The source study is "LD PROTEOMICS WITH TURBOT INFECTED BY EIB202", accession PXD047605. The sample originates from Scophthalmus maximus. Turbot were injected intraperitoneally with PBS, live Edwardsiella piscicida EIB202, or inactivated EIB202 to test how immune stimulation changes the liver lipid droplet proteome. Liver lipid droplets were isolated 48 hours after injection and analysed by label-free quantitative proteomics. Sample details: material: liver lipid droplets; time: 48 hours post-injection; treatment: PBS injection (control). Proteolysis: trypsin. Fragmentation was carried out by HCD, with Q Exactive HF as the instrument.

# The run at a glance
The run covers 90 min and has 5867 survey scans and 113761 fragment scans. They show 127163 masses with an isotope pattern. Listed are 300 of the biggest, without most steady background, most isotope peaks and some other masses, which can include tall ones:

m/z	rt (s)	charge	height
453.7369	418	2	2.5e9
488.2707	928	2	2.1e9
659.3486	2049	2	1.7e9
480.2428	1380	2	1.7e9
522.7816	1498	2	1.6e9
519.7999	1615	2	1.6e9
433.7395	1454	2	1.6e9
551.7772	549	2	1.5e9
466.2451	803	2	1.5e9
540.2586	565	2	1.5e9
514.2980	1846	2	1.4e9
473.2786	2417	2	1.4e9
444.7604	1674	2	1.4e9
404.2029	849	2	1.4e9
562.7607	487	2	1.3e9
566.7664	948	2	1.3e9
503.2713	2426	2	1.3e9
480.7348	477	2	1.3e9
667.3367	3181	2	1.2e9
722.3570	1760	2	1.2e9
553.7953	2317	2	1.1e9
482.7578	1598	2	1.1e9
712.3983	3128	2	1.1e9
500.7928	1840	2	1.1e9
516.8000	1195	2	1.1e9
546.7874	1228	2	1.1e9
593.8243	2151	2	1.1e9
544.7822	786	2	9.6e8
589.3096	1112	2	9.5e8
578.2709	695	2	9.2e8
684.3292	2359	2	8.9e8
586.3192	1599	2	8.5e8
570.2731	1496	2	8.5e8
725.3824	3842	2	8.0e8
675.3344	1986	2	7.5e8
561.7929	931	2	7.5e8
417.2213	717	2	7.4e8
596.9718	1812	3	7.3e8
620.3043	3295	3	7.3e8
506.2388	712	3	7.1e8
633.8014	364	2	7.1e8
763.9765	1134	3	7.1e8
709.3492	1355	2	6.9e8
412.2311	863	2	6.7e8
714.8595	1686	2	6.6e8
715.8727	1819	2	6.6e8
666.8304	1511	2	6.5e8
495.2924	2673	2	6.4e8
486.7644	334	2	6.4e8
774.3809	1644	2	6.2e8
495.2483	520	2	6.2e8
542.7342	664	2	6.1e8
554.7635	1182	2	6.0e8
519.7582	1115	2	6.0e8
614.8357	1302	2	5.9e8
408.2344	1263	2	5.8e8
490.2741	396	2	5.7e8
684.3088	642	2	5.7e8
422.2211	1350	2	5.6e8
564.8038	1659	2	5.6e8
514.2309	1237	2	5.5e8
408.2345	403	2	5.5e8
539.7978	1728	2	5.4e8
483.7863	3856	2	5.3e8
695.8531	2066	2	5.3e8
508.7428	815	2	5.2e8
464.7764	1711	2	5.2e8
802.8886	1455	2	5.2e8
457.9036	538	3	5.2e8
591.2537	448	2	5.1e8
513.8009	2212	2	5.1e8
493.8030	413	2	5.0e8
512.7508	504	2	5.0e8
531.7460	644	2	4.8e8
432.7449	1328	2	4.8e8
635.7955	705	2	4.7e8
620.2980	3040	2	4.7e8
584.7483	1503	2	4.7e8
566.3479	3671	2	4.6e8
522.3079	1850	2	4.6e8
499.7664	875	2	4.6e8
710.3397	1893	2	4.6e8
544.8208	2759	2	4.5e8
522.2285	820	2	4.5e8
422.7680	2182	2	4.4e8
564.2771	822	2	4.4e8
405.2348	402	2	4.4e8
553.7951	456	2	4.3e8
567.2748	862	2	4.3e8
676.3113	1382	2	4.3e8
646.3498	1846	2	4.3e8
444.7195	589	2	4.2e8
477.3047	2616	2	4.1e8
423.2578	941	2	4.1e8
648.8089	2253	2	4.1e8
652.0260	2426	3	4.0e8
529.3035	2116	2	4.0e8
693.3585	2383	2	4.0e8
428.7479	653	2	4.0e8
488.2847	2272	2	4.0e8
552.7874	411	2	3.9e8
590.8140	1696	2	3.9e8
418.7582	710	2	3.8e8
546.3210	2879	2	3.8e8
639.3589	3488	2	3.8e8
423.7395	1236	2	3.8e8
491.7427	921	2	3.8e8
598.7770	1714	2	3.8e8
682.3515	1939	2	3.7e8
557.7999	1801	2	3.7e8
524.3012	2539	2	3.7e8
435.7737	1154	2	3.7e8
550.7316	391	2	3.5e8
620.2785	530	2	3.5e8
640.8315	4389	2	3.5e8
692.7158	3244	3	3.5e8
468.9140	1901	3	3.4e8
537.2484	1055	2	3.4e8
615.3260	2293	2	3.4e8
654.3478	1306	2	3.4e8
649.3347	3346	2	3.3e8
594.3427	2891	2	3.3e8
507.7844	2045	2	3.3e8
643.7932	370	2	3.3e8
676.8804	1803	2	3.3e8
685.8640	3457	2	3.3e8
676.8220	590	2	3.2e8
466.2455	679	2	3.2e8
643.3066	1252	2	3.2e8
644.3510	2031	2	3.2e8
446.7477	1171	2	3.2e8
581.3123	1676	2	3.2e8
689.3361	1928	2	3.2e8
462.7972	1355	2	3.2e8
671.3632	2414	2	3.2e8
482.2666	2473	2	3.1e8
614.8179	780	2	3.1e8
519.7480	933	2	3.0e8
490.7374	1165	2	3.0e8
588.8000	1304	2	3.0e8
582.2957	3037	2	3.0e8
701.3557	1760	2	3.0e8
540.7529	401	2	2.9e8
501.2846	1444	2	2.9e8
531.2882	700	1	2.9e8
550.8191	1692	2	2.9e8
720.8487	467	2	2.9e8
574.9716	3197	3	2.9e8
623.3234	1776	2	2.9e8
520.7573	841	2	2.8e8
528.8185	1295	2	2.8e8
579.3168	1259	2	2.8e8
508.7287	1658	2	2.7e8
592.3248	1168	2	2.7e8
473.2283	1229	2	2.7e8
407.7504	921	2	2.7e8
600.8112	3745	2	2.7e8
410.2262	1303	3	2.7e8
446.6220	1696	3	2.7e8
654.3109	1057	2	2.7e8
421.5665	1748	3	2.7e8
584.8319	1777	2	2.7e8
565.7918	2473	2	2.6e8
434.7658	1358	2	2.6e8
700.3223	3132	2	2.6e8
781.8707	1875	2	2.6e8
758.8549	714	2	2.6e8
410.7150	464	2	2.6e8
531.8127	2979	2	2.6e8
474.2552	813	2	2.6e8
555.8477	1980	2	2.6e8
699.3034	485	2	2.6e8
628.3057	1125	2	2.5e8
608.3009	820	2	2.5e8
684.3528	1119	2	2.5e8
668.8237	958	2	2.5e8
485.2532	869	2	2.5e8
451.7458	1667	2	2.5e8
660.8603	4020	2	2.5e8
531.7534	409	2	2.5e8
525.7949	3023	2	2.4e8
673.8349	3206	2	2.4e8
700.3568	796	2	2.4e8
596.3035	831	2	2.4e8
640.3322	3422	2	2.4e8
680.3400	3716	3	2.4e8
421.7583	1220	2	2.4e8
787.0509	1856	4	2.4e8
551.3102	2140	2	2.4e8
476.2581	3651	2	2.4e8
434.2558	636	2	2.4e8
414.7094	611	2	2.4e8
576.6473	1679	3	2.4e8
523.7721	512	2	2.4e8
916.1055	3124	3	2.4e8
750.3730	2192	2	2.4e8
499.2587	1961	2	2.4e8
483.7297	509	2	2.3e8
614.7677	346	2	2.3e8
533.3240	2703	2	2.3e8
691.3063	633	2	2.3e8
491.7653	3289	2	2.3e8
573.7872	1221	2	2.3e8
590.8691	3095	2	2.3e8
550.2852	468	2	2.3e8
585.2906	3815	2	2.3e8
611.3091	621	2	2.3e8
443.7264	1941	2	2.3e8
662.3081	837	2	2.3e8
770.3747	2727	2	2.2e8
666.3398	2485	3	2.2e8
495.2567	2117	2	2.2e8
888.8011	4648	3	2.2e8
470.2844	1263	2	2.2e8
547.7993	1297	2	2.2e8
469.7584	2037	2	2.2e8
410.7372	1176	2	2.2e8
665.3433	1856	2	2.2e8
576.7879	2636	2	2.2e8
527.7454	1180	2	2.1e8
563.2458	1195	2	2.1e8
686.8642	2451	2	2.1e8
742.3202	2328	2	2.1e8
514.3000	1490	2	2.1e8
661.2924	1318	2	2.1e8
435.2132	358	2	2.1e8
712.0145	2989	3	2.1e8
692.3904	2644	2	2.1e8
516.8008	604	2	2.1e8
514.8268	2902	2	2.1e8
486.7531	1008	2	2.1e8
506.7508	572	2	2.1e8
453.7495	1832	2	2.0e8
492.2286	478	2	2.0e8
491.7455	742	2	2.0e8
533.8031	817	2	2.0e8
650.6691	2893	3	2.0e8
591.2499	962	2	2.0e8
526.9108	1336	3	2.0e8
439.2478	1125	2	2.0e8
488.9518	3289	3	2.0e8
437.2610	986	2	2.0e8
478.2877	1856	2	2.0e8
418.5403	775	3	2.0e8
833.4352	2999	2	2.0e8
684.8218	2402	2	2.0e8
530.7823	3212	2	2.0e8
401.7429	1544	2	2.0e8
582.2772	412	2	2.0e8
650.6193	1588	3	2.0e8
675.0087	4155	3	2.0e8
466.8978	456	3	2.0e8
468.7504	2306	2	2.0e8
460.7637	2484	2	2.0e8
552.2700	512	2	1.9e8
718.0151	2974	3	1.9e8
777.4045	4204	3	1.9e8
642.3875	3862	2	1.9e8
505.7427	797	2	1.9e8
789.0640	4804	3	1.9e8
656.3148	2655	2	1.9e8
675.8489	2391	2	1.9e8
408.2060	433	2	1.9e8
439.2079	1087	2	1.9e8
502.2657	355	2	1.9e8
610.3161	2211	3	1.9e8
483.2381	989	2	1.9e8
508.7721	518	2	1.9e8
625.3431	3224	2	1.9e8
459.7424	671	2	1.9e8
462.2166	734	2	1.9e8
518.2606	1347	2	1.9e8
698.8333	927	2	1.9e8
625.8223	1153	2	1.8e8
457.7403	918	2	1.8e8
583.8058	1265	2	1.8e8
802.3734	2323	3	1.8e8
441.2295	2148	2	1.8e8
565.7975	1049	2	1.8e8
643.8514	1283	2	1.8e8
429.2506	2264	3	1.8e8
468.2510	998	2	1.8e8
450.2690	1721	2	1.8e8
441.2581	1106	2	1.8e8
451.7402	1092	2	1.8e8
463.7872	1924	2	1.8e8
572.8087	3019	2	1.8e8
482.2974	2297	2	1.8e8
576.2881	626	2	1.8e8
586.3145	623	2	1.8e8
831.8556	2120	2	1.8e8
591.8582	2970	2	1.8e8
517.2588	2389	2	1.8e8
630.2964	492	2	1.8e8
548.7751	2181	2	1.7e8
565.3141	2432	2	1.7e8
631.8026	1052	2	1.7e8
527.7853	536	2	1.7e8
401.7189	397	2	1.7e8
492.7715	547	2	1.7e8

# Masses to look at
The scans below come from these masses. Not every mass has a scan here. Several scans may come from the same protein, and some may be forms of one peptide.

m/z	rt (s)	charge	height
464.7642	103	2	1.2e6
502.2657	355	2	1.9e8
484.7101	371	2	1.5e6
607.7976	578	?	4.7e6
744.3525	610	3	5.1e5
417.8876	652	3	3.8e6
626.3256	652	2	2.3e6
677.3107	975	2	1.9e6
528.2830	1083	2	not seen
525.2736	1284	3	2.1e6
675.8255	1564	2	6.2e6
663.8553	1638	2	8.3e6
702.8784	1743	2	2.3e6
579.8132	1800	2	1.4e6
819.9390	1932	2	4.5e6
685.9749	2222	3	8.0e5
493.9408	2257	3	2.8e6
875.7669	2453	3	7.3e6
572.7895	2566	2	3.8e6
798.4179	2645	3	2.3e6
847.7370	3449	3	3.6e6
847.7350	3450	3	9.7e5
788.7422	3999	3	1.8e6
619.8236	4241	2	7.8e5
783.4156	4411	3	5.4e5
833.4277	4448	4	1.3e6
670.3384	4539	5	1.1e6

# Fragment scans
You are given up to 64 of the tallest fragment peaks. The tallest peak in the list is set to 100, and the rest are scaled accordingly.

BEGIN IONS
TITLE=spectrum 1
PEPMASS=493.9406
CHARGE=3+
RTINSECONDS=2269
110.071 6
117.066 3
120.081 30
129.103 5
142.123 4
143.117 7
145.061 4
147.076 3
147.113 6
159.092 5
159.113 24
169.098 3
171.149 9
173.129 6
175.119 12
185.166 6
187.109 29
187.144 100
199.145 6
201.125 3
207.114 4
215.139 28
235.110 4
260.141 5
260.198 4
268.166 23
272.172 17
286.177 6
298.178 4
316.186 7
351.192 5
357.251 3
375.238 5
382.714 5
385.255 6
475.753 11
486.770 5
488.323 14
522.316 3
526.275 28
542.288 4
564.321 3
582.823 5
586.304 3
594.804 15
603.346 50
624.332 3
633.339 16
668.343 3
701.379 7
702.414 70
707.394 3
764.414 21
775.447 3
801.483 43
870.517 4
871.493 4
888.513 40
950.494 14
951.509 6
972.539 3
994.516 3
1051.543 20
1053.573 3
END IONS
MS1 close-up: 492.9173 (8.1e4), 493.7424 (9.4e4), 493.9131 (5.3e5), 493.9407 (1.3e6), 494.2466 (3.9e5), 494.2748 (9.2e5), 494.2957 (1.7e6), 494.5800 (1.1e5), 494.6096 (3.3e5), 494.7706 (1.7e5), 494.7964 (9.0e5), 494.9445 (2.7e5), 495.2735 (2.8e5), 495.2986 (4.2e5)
Matches: {"TITITWGGQHIPR": 0.99}
Annotation: 110.071 is imm. H, 159.092 is imm. W, 175.119 is y1, 187.144 is a2, 215.139 is b2, 272.172 is y2, 298.178 is b3-H2O, 316.186 is b3, 382.714 is y7 2+, 385.255 is y3, 475.753 is y8 2+, 522.316 is y4, 526.275 is y9 2+, 582.823 is y10 2+, 624.332 is y11-H2O 2+, 633.339 is y11 2+, 707.394 is y6, 764.414 is y7, 950.494 is y8, 1051.543 is y9

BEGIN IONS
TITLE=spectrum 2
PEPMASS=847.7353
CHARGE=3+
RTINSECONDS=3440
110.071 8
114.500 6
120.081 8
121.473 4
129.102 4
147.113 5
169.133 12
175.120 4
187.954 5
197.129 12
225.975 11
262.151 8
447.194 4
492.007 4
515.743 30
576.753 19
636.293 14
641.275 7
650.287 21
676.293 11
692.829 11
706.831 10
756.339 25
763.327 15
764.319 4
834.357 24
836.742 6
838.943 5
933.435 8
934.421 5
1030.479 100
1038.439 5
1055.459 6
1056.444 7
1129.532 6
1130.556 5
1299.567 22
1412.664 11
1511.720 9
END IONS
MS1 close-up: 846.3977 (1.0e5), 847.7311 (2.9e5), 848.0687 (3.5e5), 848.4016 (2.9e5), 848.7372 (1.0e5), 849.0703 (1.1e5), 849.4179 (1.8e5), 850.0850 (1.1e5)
Matches: {"FNDEHIPDSPFIVPVASPSDDSR": 0.99}
Annotation: 110.071 is imm. H, 120.081 is imm. F, 169.133 is internal VP-CO, 175.120 is y1, 197.129 is internal VP, 262.151 is y2, 515.743 is y10 2+, 576.753 is b10 2+, 641.275 is b11-H2O 2+, 650.287 is b11 2+, 676.293 is y6, 706.831 is b12 2+, 756.339 is b6, 763.327 is y7, 834.357 is y8, 933.435 is y9, 1030.479 is y10, 1055.459 is b9, 1129.532 is y11, 1299.567 is b11, 1412.664 is b12, 1511.720 is b13

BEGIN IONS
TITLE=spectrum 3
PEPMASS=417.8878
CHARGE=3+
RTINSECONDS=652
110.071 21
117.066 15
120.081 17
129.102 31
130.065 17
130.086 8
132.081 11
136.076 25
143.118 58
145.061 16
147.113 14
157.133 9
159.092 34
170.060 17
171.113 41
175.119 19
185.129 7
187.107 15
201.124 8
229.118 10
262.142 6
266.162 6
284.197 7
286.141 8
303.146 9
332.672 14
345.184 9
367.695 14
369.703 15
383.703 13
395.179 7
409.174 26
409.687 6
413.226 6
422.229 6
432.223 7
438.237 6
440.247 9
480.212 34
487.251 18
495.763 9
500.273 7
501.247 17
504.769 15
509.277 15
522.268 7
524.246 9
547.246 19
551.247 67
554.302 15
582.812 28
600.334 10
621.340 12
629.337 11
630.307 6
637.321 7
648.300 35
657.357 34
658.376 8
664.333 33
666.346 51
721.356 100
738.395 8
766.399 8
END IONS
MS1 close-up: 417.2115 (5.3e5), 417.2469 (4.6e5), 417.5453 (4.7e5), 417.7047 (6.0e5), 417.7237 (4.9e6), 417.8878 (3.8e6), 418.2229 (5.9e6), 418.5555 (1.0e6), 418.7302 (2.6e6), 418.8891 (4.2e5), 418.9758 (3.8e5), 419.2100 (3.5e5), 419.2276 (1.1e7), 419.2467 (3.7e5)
Matches: {"SGVELHKPTHF": 0.99}
Annotation: 110.071 is imm. H, 117.066 is a2, 120.081 is imm. F, 145.061 is b2, 303.146 is y2, 367.695 is b7-NH3 2+, 383.703 is y6 2+, 440.247 is y7 2+, 495.763 is y8-H2O 2+, 501.247 is y4, 504.769 is y8 2+, 554.302 is y9 2+, 582.812 is y10 2+, 629.337 is y5, 766.399 is y6

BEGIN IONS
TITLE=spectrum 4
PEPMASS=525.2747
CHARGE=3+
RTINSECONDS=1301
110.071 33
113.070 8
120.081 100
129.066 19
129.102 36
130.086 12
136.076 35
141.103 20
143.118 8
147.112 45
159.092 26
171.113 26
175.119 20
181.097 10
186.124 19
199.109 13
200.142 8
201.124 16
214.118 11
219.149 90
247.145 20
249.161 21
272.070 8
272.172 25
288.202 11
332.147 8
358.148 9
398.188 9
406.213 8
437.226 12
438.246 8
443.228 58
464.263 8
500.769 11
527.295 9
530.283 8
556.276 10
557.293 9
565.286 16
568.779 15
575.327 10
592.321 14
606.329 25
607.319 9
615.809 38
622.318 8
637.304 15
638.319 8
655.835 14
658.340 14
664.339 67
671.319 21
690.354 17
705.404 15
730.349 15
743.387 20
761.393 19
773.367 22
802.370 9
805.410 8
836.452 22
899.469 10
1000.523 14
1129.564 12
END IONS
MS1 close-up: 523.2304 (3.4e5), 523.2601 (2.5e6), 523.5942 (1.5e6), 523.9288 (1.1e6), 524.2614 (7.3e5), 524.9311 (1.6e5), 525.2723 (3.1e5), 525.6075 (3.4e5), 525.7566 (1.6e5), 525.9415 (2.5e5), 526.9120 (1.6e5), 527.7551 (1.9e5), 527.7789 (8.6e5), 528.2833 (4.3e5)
Matches: {"FVPTETGVHTVC[+57.0215]VK": 0.99}
Annotation: 110.071 is imm. H, 120.081 is imm. F, 129.102 is y1-H2O, 130.086 is y1-NH3, 147.112 is y1, 171.113 is internal PT-CO, 181.097 is internal PT-H2O, 199.109 is internal PT, 201.124 is internal TV, 219.149 is a2, 247.145 is b2, 332.147 is internal TET, 406.213 is y3, 443.228 is y12 3+, 500.769 is y9 2+, 556.276 is b5-H2O, 565.286 is y10 2+, 606.329 is y5, 615.809 is y11 2+, 664.339 is y12 2+, 743.387 is y6, 899.469 is y8, 1000.523 is y9, 1129.564 is y10

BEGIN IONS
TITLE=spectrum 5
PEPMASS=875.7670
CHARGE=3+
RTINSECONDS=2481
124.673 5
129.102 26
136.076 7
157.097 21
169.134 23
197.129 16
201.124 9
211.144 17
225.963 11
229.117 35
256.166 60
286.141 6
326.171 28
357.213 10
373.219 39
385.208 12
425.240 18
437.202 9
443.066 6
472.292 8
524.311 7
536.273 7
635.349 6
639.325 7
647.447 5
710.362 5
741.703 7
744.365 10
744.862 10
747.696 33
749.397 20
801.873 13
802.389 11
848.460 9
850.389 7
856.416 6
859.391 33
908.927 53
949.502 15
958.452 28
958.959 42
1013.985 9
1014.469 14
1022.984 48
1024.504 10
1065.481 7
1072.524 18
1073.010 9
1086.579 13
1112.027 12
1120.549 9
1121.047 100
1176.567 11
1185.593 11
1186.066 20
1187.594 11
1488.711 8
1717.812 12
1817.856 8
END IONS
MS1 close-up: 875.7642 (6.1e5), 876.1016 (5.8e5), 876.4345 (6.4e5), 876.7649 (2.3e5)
Matches: {"GVVEPVEVVDN[+0.9840]GDQTHTVNYVPTR": 0.95}
Annotation: 129.102 is a2, 136.076 is imm. Y, 157.097 is b2, 169.134 is internal PV-CO, 197.129 is internal PV, 201.124 is internal TV, 229.117 is internal VE, 256.166 is b3, 326.171 is internal VEP, 357.213 is a4, 373.219 is y3, 385.208 is b4, 425.240 is internal VVEP, 472.292 is y4, 524.311 is internal PVEVV, 635.349 is y5, 710.362 is b7, 744.365 is y13 2+, 744.862 is y13 2+ 13C, 749.397 is y6, 801.873 is y14 2+, 848.460 is y7, 850.389 is y15-H2O 2+, 859.391 is y15 2+, 908.927 is y16 2+, 949.502 is y8, 958.452 is y17 2+, 958.959 is y17 2+ 13C, 1013.985 is y18-H2O 2+, 1014.469 is y18-NH3 2+, 1022.984 is y18 2+, 1072.524 is y19 2+, 1086.579 is y9, 1112.027 is y20-H2O 2+, 1120.549 is b11-H2O, 1121.047 is y20 2+, 1176.567 is y21-H2O 2+, 1187.594 is y10, 1717.812 is y15

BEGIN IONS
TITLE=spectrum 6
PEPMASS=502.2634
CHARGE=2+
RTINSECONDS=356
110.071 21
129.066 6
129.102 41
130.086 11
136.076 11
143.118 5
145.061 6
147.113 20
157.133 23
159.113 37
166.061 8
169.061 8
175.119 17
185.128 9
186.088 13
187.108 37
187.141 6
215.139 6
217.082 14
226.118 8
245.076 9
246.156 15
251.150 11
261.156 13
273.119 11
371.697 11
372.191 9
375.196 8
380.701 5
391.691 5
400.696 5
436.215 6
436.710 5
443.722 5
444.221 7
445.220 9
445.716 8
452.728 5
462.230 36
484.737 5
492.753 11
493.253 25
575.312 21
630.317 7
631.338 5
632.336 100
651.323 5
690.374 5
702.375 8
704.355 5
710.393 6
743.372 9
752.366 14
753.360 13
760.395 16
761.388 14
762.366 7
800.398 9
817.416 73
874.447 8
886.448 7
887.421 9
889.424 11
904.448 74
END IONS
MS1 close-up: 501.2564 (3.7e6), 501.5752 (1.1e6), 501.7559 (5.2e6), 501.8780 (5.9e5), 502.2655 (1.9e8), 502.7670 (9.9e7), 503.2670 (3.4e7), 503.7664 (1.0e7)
Matches: {"VSGQGLSEAR": 0.99}
Annotation: 145.061 is internal SG, 159.113 is a2, 175.119 is y1, 186.088 is internal GQ, 187.108 is b2, 217.082 is internal SE, 226.118 is b3-H2O, 246.156 is y2, 273.119 is internal SGQ, 371.697 is y7-H2O 2+, 372.191 is b4, 375.196 is y3, 380.701 is y7 2+, 400.696 is y8-NH3 2+, 443.722 is y9-H2O 2+, 444.221 is y4-H2O, 452.728 is y9 2+, 462.230 is y4, 493.253 is parent-H2O 2+, 575.312 is y5, 632.336 is y6, 743.372 is y7-NH3, 760.395 is y7, 817.416 is y8, 887.421 is y9-NH3, 904.448 is y9

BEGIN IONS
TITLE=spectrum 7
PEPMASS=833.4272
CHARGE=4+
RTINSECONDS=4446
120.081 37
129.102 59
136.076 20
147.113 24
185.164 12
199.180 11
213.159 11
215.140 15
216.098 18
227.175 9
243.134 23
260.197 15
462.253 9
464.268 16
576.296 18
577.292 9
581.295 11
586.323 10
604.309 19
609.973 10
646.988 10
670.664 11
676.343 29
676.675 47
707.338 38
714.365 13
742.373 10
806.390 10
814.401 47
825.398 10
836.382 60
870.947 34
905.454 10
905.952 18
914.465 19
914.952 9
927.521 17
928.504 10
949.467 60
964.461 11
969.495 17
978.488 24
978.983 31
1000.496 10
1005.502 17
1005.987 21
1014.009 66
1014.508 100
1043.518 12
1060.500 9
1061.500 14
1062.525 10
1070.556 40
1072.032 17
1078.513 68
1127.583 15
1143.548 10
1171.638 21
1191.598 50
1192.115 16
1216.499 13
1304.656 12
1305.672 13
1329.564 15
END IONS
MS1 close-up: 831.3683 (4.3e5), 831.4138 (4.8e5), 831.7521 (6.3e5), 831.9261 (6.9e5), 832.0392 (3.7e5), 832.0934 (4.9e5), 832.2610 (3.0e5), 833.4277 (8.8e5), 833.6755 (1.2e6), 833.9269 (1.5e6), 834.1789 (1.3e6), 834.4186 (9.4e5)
Matches: {"IVKPNGEKPDEFESGISQALLELEMNSDLK": 0.99}
Annotation: 120.081 is imm. F, 129.102 is y1-H2O, 147.113 is y1, 185.164 is a2, 199.180 is internal LL-CO, 213.159 is b2, 215.140 is internal LE-CO, 216.098 is internal SQ, 227.175 is internal LL, 243.134 is internal LE, 260.197 is y2, 462.253 is y4, 576.296 is y5, 604.309 is b11 2+, 609.973 is b17 3+, 676.343 is b19 3+, 676.675 is b19 3+ 13C, 707.338 is y6, 742.373 is b13 2+, 814.401 is b15 2+, 836.382 is y7, 870.947 is b16 2+, 905.454 is b17-H2O 2+, 905.952 is b17-NH3 2+, 914.465 is b17 2+, 949.467 is y8, 969.495 is b18-H2O 2+, 978.488 is b18 2+, 978.983 is b18 2+ 13C, 1005.502 is b19-NH3 2+, 1014.009 is b19 2+, 1014.508 is b19 2+ 13C, 1060.500 is y9-H2O, 1061.500 is y9-NH3, 1062.525 is y19 2+, 1070.556 is b20 2+, 1078.513 is y9, 1191.598 is y10, 1304.656 is y11

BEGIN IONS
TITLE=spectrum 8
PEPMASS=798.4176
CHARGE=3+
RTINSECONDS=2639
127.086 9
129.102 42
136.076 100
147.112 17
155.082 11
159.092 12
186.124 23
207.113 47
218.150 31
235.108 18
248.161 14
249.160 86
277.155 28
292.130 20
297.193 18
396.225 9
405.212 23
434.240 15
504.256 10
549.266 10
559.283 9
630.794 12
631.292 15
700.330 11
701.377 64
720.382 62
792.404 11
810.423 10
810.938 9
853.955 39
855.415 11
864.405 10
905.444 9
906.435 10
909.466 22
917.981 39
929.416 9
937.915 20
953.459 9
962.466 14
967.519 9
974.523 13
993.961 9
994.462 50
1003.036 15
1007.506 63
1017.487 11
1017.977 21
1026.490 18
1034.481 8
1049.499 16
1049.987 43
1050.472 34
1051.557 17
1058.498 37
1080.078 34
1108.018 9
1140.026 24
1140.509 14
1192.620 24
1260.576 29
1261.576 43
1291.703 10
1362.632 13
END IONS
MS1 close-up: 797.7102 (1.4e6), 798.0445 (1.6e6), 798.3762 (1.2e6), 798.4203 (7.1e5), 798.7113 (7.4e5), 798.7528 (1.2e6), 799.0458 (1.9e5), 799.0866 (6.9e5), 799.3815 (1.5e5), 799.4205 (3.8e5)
Matches: {"AYGPGLQSSGLAVGKPTEFTVDAK": 0.99}
Annotation: 129.102 is y1-H2O, 136.076 is imm. Y, 147.112 is y1, 207.113 is a2, 218.150 is y2, 235.108 is b2, 292.130 is b3, 396.225 is internal PGLQ, 405.212 is y7 2+, 504.256 is y9 2+, 559.283 is b6, 701.377 is y21 3+, 720.382 is y22 3+, 792.404 is parent-H2O 3+, 810.423 is y16 2+, 853.955 is y17 2+, 909.466 is y18-NH3 2+, 917.981 is y18 2+, 974.523 is y19 2+, 1003.036 is y20 2+, 1007.506 is y9, 1051.557 is y21 2+, 1080.078 is y22 2+, 1192.620 is y11, 1291.703 is y12
Probable second peptide in the scan: LYQLM[+15.9949]VEHTPEEENLDWTK (3+), giving 248.161 is y2, 277.155 is b2, 434.240 is y3, 549.266 is y4, 1034.481 is y8, 1260.576 is y10

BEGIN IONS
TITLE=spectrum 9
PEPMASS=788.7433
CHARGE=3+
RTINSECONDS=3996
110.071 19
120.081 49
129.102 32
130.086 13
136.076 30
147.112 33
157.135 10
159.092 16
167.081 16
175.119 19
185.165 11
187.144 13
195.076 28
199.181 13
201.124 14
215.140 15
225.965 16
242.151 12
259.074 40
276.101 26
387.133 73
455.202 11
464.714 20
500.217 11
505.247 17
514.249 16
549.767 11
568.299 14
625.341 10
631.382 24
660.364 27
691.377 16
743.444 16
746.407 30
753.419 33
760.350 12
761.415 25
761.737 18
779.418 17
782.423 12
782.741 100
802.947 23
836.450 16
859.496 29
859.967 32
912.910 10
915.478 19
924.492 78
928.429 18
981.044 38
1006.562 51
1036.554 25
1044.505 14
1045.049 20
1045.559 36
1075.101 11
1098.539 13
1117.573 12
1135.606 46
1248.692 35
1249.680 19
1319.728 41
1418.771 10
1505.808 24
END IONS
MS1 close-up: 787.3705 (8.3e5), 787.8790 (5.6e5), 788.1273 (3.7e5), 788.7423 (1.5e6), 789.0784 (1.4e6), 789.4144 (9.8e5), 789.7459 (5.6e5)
Matches: {"QM[+15.9949]QLENVSVALEFLDKENIK": 0.99}
Annotation: 120.081 is imm. F, 129.102 is y1-H2O, 130.086 is y1-NH3, 147.112 is y1, 242.151 is internal QL, 259.074 is b2-NH3, 276.101 is b2, 387.133 is b3-NH3, 500.217 is b4-NH3, 568.299 is y9 2+, 631.382 is y5, 660.364 is y11 2+, 746.407 is y6, 753.419 is y13 2+, 782.741 is parent-H2O 3+, 802.947 is y14 2+, 859.496 is y7, 859.967 is y15 2+, 915.478 is y16-H2O 2+, 924.492 is y16 2+, 928.429 is b8-H2O, 981.044 is y17 2+, 1006.562 is y8, 1036.554 is y18-NH3 2+, 1044.505 is b18-NH3 2+, 1045.049 is y18 2+, 1045.559 is y18 2+ 13C, 1098.539 is b10-H2O, 1117.573 is y9-H2O, 1135.606 is y9, 1248.692 is y10, 1319.728 is y11, 1418.771 is y12, 1505.808 is y13

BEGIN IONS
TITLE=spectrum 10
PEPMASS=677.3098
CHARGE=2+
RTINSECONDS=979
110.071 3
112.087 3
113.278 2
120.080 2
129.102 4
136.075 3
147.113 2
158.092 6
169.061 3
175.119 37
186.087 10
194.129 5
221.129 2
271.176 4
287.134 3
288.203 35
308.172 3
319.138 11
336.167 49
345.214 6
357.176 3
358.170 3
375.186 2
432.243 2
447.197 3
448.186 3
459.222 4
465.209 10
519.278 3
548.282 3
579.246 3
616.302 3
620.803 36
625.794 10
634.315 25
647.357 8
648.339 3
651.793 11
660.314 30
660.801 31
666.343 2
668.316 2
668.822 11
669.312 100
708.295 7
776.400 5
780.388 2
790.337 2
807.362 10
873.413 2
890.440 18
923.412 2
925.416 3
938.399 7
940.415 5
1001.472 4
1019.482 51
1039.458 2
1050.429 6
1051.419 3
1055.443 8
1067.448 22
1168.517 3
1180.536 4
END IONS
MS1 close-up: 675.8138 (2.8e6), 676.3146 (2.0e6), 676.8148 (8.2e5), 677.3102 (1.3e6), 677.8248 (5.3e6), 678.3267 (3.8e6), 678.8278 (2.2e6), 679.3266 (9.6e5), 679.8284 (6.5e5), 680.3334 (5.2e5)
Matches: {"ANLDC[+57.0215]NFSSPTK": 0.90}
Annotation: 120.080 is imm. F, 129.102 is y1-H2O, 147.113 is y1, 158.092 is a2, 169.061 is b2-NH3, 186.087 is b2, 271.176 is a3, 345.214 is y3, 432.243 is y4, 519.278 is y5, 648.339 is y6-H2O, 666.343 is y6, 780.388 is y7, 940.415 is y8, 1055.443 is y9, 1168.517 is y10

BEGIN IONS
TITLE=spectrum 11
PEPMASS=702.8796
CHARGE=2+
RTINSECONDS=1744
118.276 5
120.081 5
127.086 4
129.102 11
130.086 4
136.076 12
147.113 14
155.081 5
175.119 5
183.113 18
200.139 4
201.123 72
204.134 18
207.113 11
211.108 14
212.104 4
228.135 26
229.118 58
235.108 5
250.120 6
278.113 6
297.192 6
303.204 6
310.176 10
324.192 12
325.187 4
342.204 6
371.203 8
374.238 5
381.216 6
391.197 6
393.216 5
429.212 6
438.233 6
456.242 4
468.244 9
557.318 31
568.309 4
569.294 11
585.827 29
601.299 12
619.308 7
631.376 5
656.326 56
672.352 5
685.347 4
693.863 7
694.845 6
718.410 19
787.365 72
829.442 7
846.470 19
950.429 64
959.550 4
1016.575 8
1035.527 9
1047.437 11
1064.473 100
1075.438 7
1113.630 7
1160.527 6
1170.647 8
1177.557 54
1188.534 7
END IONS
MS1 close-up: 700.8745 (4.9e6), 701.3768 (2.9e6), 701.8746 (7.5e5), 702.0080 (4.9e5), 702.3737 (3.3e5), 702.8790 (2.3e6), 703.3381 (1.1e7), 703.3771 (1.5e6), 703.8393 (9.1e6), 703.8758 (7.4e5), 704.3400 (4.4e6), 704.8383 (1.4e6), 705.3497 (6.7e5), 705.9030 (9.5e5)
Against scan 8, the neutral mass is about 988.49 Da lighter. Shared peaks include that scan's b2 and y1. Moved by the same mass, divided by the ion's charge: that scan's y11 to 204.134 (y2 here), y21 2+ to 557.318 (y12 2+ here), y22 2+ to 585.827 (y13 2+ here).
Matches: {"AYGPGLQSSGLAVGK": 0.99}
Annotation: 129.102 is y1-H2O, 130.086 is y1-NH3, 136.076 is imm. Y, 147.113 is y1, 204.134 is y2, 207.113 is a2, 212.104 is internal GPG, 228.135 is internal AVG, 235.108 is b2, 303.204 is y3, 325.187 is internal GPGL, 374.238 is y4, 557.318 is y12 2+, 585.827 is y13 2+, 631.376 is y7, 693.863 is parent-H2O 2+, 718.410 is y8, 829.442 is y9-NH3, 846.470 is y9, 959.550 is y10, 1016.575 is y11, 1113.630 is y12, 1170.647 is y13

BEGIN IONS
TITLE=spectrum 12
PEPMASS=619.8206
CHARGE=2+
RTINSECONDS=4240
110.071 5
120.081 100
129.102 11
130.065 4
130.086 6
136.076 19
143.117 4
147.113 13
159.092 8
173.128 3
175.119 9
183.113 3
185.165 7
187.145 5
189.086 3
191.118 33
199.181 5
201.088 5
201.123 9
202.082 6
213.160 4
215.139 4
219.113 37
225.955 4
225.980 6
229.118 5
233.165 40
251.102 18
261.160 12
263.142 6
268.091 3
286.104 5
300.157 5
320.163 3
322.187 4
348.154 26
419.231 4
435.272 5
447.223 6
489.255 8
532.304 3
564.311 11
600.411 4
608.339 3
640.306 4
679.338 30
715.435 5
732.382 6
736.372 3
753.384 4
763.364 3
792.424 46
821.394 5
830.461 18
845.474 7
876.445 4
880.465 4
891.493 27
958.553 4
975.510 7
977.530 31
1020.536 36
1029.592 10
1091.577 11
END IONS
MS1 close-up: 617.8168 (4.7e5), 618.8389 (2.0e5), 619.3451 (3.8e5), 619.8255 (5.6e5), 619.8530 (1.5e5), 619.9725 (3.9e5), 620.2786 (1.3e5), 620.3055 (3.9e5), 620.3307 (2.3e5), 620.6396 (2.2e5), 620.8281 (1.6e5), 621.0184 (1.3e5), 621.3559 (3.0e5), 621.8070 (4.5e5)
Matches: {"FAEVIDELFR": 0.90}
Annotation: 120.081 is imm. F, 175.119 is y1, 185.165 is internal VI-CO, 191.118 is a2, 201.088 is internal AE, 201.123 is internal EV-CO, 213.160 is internal VI, 219.113 is b2, 229.118 is internal EV, 233.165 is internal LF-CO, 261.160 is internal LF, 300.157 is internal AEV, 320.163 is a3, 322.187 is y2, 348.154 is b3, 419.231 is a4, 435.272 is y3, 447.223 is b4, 564.311 is y4, 679.338 is y5, 792.424 is y6, 891.493 is y7, 1020.536 is y8, 1091.577 is y9

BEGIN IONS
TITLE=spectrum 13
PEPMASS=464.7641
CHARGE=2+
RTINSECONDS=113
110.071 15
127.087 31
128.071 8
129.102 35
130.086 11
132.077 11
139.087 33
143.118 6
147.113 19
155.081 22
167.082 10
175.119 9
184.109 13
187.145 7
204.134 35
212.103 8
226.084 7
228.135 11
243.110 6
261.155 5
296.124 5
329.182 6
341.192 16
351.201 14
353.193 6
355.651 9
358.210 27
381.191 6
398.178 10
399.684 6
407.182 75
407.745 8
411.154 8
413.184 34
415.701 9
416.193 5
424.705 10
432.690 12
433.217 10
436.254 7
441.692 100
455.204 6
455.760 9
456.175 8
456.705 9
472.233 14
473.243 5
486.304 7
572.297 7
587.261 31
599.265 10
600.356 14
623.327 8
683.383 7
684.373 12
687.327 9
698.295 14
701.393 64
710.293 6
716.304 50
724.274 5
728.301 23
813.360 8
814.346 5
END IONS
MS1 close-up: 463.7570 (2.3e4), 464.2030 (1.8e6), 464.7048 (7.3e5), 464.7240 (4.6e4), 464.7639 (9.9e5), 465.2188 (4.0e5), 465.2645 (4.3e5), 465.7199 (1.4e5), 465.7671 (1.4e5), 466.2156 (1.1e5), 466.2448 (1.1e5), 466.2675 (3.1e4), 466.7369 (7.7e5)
Matches: {"GGITNKPNK": 0.99}
Annotation: 129.102 is y1-H2O, 130.086 is y1-NH3, 147.113 is y1, 228.135 is b3, 261.155 is y2, 329.182 is b4, 351.201 is y6 2+, 358.210 is y3, 407.745 is y7 2+, 436.254 is y8 2+, 455.760 is parent-H2O 2+, 486.304 is y4, 683.383 is y6-H2O, 684.373 is y6-NH3, 701.393 is y6

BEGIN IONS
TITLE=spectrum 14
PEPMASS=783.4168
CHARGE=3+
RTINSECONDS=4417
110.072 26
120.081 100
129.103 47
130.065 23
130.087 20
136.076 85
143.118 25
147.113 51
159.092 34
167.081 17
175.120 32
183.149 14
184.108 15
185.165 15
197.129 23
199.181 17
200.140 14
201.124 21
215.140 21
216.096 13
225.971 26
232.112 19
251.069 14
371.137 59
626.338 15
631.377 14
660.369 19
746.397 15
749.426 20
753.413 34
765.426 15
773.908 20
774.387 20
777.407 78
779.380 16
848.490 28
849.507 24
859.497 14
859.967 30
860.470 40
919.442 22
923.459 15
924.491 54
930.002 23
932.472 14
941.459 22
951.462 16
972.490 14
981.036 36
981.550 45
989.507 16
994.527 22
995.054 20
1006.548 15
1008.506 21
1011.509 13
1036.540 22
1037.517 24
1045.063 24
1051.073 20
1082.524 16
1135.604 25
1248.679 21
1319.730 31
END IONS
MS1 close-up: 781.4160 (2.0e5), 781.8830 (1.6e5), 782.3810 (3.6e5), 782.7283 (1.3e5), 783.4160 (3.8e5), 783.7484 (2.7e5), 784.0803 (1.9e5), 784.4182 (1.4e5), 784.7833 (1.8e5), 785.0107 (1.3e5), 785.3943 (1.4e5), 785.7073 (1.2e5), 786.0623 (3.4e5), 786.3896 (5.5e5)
Compared with scan 9, the neutral mass is about 15.98 Da lighter. Recurring here: scan 9's y10, y11, y11 2+, y13 2+, y15 2+, y16 2+, y17 2+ and y18 2+.
Matches: {"QMQLENVSVALEFLDKENIK": 0.90}
Annotation: 120.081 is imm. F, 129.103 is y1-H2O, 130.087 is y1-NH3, 147.113 is y1, 232.112 is a2, 371.137 is b3-NH3, 631.377 is y5, 660.369 is y11 2+, 746.397 is y6, 753.413 is y13 2+, 777.407 is parent-H2O 3+, 859.497 is y7, 859.967 is y15 2+, 860.470 is y15 2+ 13C, 923.459 is b16 2+, 924.491 is y16 2+, 981.036 is y17 2+, 1006.548 is y8, 1011.509 is b9-H2O, 1036.540 is y18-NH3 2+, 1045.063 is y18 2+, 1082.524 is b10-H2O, 1135.604 is y9, 1248.679 is y10, 1319.730 is y11

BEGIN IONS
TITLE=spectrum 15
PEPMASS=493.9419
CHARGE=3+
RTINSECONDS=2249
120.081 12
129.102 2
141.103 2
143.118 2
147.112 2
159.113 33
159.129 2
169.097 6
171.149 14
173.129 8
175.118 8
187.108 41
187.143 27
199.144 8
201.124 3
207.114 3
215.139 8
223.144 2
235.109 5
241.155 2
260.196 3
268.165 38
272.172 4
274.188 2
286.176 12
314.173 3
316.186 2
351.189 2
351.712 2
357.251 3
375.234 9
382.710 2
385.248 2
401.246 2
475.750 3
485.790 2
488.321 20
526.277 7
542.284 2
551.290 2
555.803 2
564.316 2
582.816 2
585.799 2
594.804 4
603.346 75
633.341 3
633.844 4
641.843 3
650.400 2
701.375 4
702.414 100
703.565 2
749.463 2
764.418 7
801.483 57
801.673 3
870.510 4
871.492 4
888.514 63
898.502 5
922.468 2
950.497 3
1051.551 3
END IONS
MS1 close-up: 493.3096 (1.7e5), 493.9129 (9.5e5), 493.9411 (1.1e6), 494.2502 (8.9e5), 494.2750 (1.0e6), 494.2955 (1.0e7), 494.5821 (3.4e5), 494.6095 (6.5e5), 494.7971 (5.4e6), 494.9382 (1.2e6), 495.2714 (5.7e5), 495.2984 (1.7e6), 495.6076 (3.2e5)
The same precursor as scan 1 and at about the same time. Recurring here: that scan's y7, y7 2+, y8, y8 2+, y9, y9 2+, y10 2+ and y11 2+.
Matches: {"TITITWGGQHIPR": 0.85, "other": 0.15}
Annotation: 175.118 is y1, 187.143 is a2, 215.139 is b2, 272.172 is y2, 316.186 is b3, 382.710 is y7 2+, 475.750 is y8 2+, 526.277 is y9 2+, 582.816 is y10 2+, 633.341 is y11 2+, 633.844 is y11 2+ 13C, 764.418 is y7, 950.497 is y8, 1051.551 is y9

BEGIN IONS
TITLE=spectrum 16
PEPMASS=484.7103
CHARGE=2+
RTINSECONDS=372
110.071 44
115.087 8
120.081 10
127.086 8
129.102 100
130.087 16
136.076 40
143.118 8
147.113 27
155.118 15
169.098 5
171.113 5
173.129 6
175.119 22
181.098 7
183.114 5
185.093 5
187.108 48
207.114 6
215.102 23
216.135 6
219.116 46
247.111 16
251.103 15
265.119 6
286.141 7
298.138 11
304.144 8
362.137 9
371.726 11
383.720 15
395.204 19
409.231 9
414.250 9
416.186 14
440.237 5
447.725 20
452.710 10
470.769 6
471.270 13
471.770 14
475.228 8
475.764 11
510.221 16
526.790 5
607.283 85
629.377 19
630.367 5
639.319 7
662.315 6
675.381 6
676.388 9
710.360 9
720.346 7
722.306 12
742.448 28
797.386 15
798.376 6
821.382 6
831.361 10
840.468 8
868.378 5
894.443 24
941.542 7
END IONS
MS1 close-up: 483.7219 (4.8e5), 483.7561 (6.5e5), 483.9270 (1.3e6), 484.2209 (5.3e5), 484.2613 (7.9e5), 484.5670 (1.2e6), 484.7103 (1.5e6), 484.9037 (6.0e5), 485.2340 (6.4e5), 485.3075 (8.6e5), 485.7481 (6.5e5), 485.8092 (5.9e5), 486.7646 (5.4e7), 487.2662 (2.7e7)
Matches: unknown

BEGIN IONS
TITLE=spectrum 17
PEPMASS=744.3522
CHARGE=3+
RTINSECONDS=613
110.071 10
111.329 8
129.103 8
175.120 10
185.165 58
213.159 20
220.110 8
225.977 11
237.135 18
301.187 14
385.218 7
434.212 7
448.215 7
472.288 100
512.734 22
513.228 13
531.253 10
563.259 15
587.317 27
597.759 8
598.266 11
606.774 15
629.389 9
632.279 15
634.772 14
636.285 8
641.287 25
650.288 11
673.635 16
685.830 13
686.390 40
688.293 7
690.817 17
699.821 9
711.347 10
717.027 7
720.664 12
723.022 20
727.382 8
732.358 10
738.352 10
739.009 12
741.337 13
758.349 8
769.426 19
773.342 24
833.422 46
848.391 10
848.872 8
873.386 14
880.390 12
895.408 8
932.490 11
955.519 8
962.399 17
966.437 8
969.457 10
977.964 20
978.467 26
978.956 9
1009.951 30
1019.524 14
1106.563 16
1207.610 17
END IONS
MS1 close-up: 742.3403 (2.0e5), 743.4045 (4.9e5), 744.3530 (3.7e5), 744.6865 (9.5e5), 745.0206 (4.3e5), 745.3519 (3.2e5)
Matches: {"LVSSHSM[+15.9949]HETSSVM[+15.9949]VDPVTR": 0.99}
Annotation: 110.071 is imm. H, 175.120 is y1, 185.165 is a2, 213.159 is b2, 448.215 is b8 2+, 472.288 is y4, 512.734 is b9 2+, 563.259 is b10 2+, 587.317 is y5, 597.759 is b11-H2O 2+, 598.266 is b11-H2O 2+ 13C, 606.774 is b11 2+, 641.287 is b12-H2O 2+, 650.288 is b12 2+, 673.635 is y18 3+, 686.390 is y6, 690.817 is b13-H2O 2+, 699.821 is b13 2+, 723.022 is parent-CH4SO 3+, 738.352 is parent-H2O 3+, 758.349 is b7, 769.426 is y7-CH4SO, 773.342 is b14 2+, 833.422 is y7, 880.390 is b16 2+, 895.408 is b8, 932.490 is y8, 955.519 is y9-CH4SO, 966.437 is y17 2+, 969.457 is b18-H2O 2+, 1009.951 is y18 2+, 1019.524 is y9, 1106.563 is y10, 1207.610 is y11

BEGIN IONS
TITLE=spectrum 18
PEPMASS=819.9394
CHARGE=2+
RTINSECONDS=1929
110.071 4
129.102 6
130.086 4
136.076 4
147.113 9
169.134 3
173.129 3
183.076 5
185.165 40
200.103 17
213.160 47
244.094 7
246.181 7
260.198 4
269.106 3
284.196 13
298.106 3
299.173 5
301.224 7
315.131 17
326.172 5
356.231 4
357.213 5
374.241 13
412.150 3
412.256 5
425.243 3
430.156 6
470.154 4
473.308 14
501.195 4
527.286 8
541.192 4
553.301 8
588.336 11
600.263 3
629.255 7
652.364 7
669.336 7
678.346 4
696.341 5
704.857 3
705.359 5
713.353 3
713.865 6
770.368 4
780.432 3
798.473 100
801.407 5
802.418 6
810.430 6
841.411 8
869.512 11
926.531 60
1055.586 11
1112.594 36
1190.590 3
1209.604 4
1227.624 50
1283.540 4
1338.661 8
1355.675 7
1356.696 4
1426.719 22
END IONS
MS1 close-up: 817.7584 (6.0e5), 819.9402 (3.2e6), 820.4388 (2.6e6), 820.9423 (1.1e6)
Matches: {"IVAQDGEGAPLDVQVK": 0.99}
Annotation: 129.102 is y1-H2O, 130.086 is y1-NH3, 147.113 is y1, 185.165 is a2, 200.103 is internal AQ, 213.160 is b2, 244.094 is internal QD, 246.181 is y2, 284.196 is b3, 299.173 is internal VAQ, 315.131 is internal AQD, 326.172 is internal PLD, 356.231 is y3-H2O, 357.213 is y3-NH3, 374.241 is y3, 412.256 is b4, 425.243 is internal PLDV, 430.156 is internal QDGE, 473.308 is y4, 527.286 is b5, 553.301 is internal PLDVQ, 588.336 is y5, 652.364 is internal PLDVQV, 669.336 is y13-H2O 2+, 678.346 is y13 2+, 704.857 is y14-H2O 2+, 705.359 is y14-H2O 2+ 13C, 713.353 is b7, 713.865 is y14 2+, 770.368 is b8, 798.473 is y7, 841.411 is b9, 869.512 is y8, 926.531 is y9, 1055.586 is y10, 1112.594 is y11, 1209.604 is y12-H2O, 1227.624 is y12, 1338.661 is y13-NH3, 1355.675 is y13, 1426.719 is y14

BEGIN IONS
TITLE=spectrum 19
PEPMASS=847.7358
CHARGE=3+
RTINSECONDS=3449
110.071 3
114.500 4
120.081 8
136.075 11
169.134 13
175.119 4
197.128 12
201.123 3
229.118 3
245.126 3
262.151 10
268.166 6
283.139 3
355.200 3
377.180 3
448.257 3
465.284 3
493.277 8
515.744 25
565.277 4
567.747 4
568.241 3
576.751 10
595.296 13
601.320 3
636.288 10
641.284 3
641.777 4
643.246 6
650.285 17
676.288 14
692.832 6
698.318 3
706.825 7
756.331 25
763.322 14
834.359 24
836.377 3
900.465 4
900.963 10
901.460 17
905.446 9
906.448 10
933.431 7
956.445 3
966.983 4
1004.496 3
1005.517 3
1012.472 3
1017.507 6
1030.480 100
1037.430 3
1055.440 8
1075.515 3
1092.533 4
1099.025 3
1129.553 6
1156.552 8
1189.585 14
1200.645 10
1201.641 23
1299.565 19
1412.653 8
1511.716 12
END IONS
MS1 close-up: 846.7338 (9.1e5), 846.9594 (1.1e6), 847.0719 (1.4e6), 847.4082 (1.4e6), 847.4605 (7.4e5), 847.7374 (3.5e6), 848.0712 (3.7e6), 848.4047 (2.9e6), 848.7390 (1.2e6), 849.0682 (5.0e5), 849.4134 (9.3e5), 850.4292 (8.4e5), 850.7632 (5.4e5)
The same precursor as scan 2 and at about the same time. Recurring here: scan 2's y2, y6, y7, y8, y9, y10, y10 2+ and y11.
Matches: {"FNDEHIPDSPFIVPVASPSDDSR": 0.99}
Annotation: 110.071 is imm. H, 120.081 is imm. F, 169.134 is internal VP-CO, 175.119 is y1, 197.128 is internal VP, 245.126 is y2-NH3, 262.151 is y2, 268.166 is internal PVA, 355.200 is internal PVAS, 377.180 is y3, 515.744 is y10 2+, 565.277 is y11 2+, 567.747 is b10-H2O 2+, 568.241 is b10-NH3 2+, 576.751 is b10 2+, 641.284 is b11-H2O 2+, 641.777 is b11-NH3 2+, 643.246 is b5, 650.285 is b11 2+, 676.288 is y6, 698.318 is b12-NH3 2+, 706.825 is b12 2+, 756.331 is b6, 763.322 is y7, 834.359 is y8, 933.431 is y9, 1012.472 is y10-H2O, 1030.480 is y10, 1037.430 is b9-H2O, 1055.440 is b9, 1129.553 is y11, 1299.565 is b11, 1412.653 is b12, 1511.716 is b13

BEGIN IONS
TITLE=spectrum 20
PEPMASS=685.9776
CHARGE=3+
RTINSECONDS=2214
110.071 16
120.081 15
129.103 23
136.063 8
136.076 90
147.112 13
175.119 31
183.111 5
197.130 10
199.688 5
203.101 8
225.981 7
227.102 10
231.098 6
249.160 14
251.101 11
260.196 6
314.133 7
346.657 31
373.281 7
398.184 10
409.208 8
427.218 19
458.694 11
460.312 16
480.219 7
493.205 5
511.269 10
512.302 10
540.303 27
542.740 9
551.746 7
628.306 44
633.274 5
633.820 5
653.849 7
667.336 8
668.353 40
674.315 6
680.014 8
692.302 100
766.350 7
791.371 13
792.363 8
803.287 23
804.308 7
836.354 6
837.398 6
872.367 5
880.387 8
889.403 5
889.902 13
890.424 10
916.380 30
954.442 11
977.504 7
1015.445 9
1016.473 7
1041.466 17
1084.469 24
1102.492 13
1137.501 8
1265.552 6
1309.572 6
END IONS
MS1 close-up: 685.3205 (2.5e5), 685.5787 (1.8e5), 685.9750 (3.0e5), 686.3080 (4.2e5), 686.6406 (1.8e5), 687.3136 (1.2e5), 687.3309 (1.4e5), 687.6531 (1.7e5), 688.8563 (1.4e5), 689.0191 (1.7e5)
Matches: {"DNHDGTYLVSYVPDM[+15.9949]TGR": 0.90}
Annotation: 110.071 is imm. H, 136.076 is imm. Y, 175.119 is y1, 197.130 is internal VP, 251.101 is internal SY, 346.657 is y6 2+, 458.694 is b8 2+, 480.219 is y4, 542.740 is b10-H2O 2+, 551.746 is b10 2+, 628.306 is y6-CH4SO, 633.274 is b11 2+, 692.302 is y6, 791.371 is y7, 803.287 is b7, 916.380 is b8, 954.442 is y8, 1015.445 is b9, 1041.466 is y9, 1084.469 is b10-H2O, 1102.492 is b10, 1265.552 is b11

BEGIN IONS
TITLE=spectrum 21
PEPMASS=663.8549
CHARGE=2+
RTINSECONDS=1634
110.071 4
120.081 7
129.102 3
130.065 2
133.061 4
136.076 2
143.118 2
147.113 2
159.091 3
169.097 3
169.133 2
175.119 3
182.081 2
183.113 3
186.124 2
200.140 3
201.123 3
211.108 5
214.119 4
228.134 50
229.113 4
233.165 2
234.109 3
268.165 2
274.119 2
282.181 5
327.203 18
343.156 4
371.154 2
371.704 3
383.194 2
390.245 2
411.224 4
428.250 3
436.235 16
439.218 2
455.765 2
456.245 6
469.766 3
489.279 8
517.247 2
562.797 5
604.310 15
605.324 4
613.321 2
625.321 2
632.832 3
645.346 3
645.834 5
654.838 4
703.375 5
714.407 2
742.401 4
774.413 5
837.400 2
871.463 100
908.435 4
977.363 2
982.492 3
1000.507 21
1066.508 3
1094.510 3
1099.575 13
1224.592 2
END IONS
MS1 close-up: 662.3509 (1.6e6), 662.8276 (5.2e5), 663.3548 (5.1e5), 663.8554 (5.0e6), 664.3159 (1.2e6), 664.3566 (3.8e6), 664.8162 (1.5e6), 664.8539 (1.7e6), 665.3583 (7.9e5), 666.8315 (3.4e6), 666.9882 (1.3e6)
Matches: {"LNVEPAVDASGVR": 0.99}
Annotation: 169.097 is internal PA, 175.119 is y1, 186.124 is internal NV-CO, 200.140 is a2, 211.108 is b2-NH3, 214.119 is internal NV, 228.134 is b2, 268.165 is internal PAV, 327.203 is b3, 383.194 is internal PAVD, 428.250 is a4, 436.235 is y9 2+, 439.218 is b4-NH3, 456.245 is b4, 489.279 is y5, 604.310 is y6, 703.375 is y7, 774.413 is y8, 871.463 is y9, 982.492 is y10-H2O, 1000.507 is y10, 1099.575 is y11

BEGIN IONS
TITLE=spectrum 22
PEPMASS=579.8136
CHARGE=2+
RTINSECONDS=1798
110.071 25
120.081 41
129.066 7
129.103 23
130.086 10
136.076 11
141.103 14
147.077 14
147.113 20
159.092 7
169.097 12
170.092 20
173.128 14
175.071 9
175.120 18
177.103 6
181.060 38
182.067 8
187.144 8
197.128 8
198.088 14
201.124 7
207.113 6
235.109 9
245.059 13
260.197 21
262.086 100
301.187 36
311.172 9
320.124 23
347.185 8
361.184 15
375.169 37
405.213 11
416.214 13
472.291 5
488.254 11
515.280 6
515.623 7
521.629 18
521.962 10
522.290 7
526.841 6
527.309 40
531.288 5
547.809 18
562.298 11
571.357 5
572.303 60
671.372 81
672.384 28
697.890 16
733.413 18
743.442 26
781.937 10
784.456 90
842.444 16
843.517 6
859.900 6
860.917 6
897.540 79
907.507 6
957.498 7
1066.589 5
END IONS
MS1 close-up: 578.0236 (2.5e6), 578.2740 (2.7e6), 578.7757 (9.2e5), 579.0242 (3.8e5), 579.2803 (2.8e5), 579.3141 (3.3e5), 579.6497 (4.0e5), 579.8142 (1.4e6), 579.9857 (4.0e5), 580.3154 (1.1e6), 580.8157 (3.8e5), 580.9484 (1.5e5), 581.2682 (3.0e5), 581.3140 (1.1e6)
Matches: {"NM[+15.9949]LLVGVDGPK": 0.99}
Annotation: 129.103 is y1-H2O, 130.086 is y1-NH3, 147.113 is y1, 198.088 is b2-CH4SO, 245.059 is b2-NH3, 262.086 is b2, 301.187 is y3, 311.172 is b3-CH4SO, 375.169 is b3, 416.214 is y4, 488.254 is b4, 515.280 is y5, 572.303 is y6, 671.372 is y7, 784.456 is y8, 897.540 is y9

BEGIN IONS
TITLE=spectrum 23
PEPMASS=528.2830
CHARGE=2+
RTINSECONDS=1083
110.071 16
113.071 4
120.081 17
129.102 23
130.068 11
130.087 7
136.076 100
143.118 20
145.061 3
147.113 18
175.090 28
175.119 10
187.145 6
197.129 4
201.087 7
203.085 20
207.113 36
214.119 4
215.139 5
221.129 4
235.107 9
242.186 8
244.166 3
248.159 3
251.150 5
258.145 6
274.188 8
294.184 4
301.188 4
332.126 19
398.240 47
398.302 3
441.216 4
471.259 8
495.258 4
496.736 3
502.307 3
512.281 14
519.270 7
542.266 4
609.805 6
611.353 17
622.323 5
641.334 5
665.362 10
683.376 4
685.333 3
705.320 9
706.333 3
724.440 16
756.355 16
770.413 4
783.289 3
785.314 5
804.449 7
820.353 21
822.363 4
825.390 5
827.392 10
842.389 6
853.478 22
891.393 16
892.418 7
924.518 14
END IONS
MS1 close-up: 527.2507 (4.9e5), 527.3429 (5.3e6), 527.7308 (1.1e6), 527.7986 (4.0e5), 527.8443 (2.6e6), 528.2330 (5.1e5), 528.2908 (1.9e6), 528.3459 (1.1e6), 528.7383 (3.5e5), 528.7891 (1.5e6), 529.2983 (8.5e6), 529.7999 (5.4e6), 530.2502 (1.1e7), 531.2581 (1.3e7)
Matches: {"MAEIVNPPGK": 0.99}
Annotation: 129.102 is y1-H2O, 130.087 is y1-NH3, 147.113 is y1, 175.090 is a2, 203.085 is b2, 301.188 is y3, 332.126 is b3, 398.240 is y4, 495.258 is y5-NH3, 512.281 is y5, 519.270 is parent-H2O 2+, 611.353 is y6, 724.440 is y7, 853.478 is y8, 892.418 is b9-NH3, 924.518 is y9

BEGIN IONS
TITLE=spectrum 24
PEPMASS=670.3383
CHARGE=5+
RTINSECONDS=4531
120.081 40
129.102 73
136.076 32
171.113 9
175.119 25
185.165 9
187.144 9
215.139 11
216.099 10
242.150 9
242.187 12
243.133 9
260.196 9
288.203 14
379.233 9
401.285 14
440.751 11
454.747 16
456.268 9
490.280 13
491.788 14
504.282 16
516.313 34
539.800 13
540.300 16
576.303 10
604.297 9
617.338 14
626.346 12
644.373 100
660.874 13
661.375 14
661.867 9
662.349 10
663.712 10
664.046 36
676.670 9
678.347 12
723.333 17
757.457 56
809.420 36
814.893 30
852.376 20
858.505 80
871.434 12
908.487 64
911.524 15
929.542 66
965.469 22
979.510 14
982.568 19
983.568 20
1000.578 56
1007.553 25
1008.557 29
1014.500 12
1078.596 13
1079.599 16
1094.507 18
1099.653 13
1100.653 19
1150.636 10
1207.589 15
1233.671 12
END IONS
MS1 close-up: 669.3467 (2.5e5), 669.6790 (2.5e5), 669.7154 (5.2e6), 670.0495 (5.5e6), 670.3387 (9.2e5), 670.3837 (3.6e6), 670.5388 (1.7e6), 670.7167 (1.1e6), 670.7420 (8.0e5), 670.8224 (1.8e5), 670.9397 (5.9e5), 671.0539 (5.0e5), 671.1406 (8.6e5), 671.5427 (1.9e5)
Matches: {"IVKPN[+0.9840]GEKPDEFESGISQALLELEM[+15.9949]NSDLK": 0.55, "other": 0.45}
Annotation: 120.081 is imm. F, 129.102 is y1-H2O, 185.165 is a2, 242.187 is y2-H2O, 260.196 is y2, 576.303 is y5, 604.297 is y10 2+, 676.670 is b19 3+, 678.347 is b12 2+, 723.333 is y6, 814.893 is b15 2+, 852.376 is y7, 871.434 is b16 2+, 965.469 is y8, 1014.500 is b19 2+, 1094.507 is y9, 1207.589 is y10

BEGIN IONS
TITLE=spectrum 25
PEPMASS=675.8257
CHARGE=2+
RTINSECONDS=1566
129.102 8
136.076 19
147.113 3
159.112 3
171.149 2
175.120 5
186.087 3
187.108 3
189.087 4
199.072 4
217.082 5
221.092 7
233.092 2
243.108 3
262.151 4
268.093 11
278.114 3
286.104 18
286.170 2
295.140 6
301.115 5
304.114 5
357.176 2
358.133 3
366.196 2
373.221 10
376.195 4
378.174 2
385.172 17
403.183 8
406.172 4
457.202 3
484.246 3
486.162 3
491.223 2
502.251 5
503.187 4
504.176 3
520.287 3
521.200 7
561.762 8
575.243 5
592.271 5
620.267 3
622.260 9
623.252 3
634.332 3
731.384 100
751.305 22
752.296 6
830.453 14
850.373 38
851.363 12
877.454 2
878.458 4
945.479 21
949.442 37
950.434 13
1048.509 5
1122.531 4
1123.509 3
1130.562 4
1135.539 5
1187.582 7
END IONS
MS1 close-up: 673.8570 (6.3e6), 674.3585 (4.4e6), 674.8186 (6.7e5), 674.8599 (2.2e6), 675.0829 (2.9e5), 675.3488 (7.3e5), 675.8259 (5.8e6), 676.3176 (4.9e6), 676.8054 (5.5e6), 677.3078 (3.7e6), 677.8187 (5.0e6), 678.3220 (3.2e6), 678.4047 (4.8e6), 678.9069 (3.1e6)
Matches: {"YGGQDVPNFPTR": 0.99}
Annotation: 136.076 is imm. Y, 175.120 is y1, 186.087 is internal GQ, 221.092 is b2, 243.108 is internal GGQ, 278.114 is b3, 301.115 is internal GQD, 358.133 is internal GGQD, 366.196 is y6 2+, 373.221 is y3, 406.172 is b4, 503.187 is b5-H2O, 504.176 is b5-NH3, 520.287 is y4, 521.200 is b5, 592.271 is a6, 620.267 is b6, 634.332 is y5, 731.384 is y6, 830.453 is y7, 945.479 is y8, 1130.562 is y10, 1187.582 is y11
Probable second peptide in the scan: DTSVVVEMDNSR (2+), giving 217.082 is b2, 262.151 is y2, 304.114 is b3, 376.195 is y3, 403.183 is b4, 491.223 is y4, 502.251 is b5, 622.260 is y5, 751.305 is y6, 850.373 is y7, 949.442 is y8, 1048.509 is y9, 1135.539 is y10

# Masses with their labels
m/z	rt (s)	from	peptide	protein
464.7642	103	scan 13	GGITNKPNK	Putative filamin-A-like (A0A2U9BXT8)
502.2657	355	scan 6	VSGQGLSEAR	Putative filamin-A-like (A0A2U9BXT8)
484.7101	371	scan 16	not assigned	-
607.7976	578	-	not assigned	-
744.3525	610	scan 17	LVSSHSM[+15.9949]HETSSVM[+15.9949]VDPVTR	Putative filamin-A-like (A0A2U9BXT8)
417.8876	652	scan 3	SGVELHKPTHF	Putative filamin-A-like (A0A2U9BXT8)
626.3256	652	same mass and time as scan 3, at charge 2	SGVELHKPTHF	Putative filamin-A-like (A0A2U9BXT8)
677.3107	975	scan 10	ANLDC[+57.0215]NFSSPTK	Putative filamin-A-like (A0A2U9BXT8)
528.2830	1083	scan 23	MAEIVNPPGK	Putative filamin-A-like (A0A2U9BXT8)
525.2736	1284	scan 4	FVPTETGVHTVC[+57.0215]VK	Putative filamin-A-like (A0A2U9BXT8)
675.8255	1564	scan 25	YGGQDVPNFPTR	Putative filamin-A-like (A0A2U9BXT8)
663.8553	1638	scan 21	LNVEPAVDASGVR	Putative filamin-A-like (A0A2U9BXT8)
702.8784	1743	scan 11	AYGPGLQSSGLAVGK	Putative filamin-A-like (A0A2U9BXT8)
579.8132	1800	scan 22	NM[+15.9949]LLVGVDGPK	Putative filamin-A-like (A0A2U9BXT8)
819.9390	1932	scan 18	IVAQDGEGAPLDVQVK	Putative filamin-A-like (A0A2U9BXT8)
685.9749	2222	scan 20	DNHDGTYLVSYVPDM[+15.9949]TGR	Putative filamin-A-like (A0A2U9BXT8)
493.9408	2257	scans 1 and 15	TITITWGGQHIPR	Putative filamin-A-like (A0A2U9BXT8)
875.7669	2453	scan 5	GVVEPVEVVDN[+0.9840]GDQTHTVNYVPTR	Putative filamin-A-like (A0A2U9BXT8)
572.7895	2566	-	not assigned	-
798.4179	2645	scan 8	AYGPGLQSSGLAVGKPTEFTVDAK	Putative filamin-A-like (A0A2U9BXT8)
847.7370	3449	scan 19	FNDEHIPDSPFIVPVASPSDDSR	Putative filamin-A-like (A0A2U9BXT8)
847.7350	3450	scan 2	FNDEHIPDSPFIVPVASPSDDSR	Putative filamin-A-like (A0A2U9BXT8)
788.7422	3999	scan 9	QM[+15.9949]QLENVSVALEFLDKENIK	Putative filamin-A-like (A0A2U9BXT8)
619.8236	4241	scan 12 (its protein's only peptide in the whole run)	FAEVIDELFR	Apoptosis regulator Bcl-2 (A0A2U9BJ09) (rests on one peptide)
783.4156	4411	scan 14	QMQLENVSVALEFLDKENIK	Putative filamin-A-like (A0A2U9BXT8)
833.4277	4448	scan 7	IVKPNGEKPDEFESGISQALLELEMNSDLK	40S ribosomal protein S7 (A0A2U9CUU0)
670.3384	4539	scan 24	IVKPN[+0.9840]GEKPDEFESGISQALLELEM[+15.9949]NSDLK (uncertain)	40S ribosomal protein S7 (A0A2U9CUU0), if the peptide is right

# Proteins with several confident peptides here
- Scans 1, 2, 3, 4, 5, 6, 8, 9, 10, 11, 13, 14, 15, 17, 18, 19, 20, 21, 22, 23 and 25: 18 peptides of Putative filamin-A-like (SMAX5B_007653, A0A2U9BXT8). These scans cover residues 100-119, 551-563, 660-669, 678-701, 710-725, 886-896, 906-917, 1143-1167, 1275-1283, 1399-1422, 1505-1522, 1943-1952, 2093-2106, 2202-2224, 2412-2431 and 2477-2487 of its 2535 residues.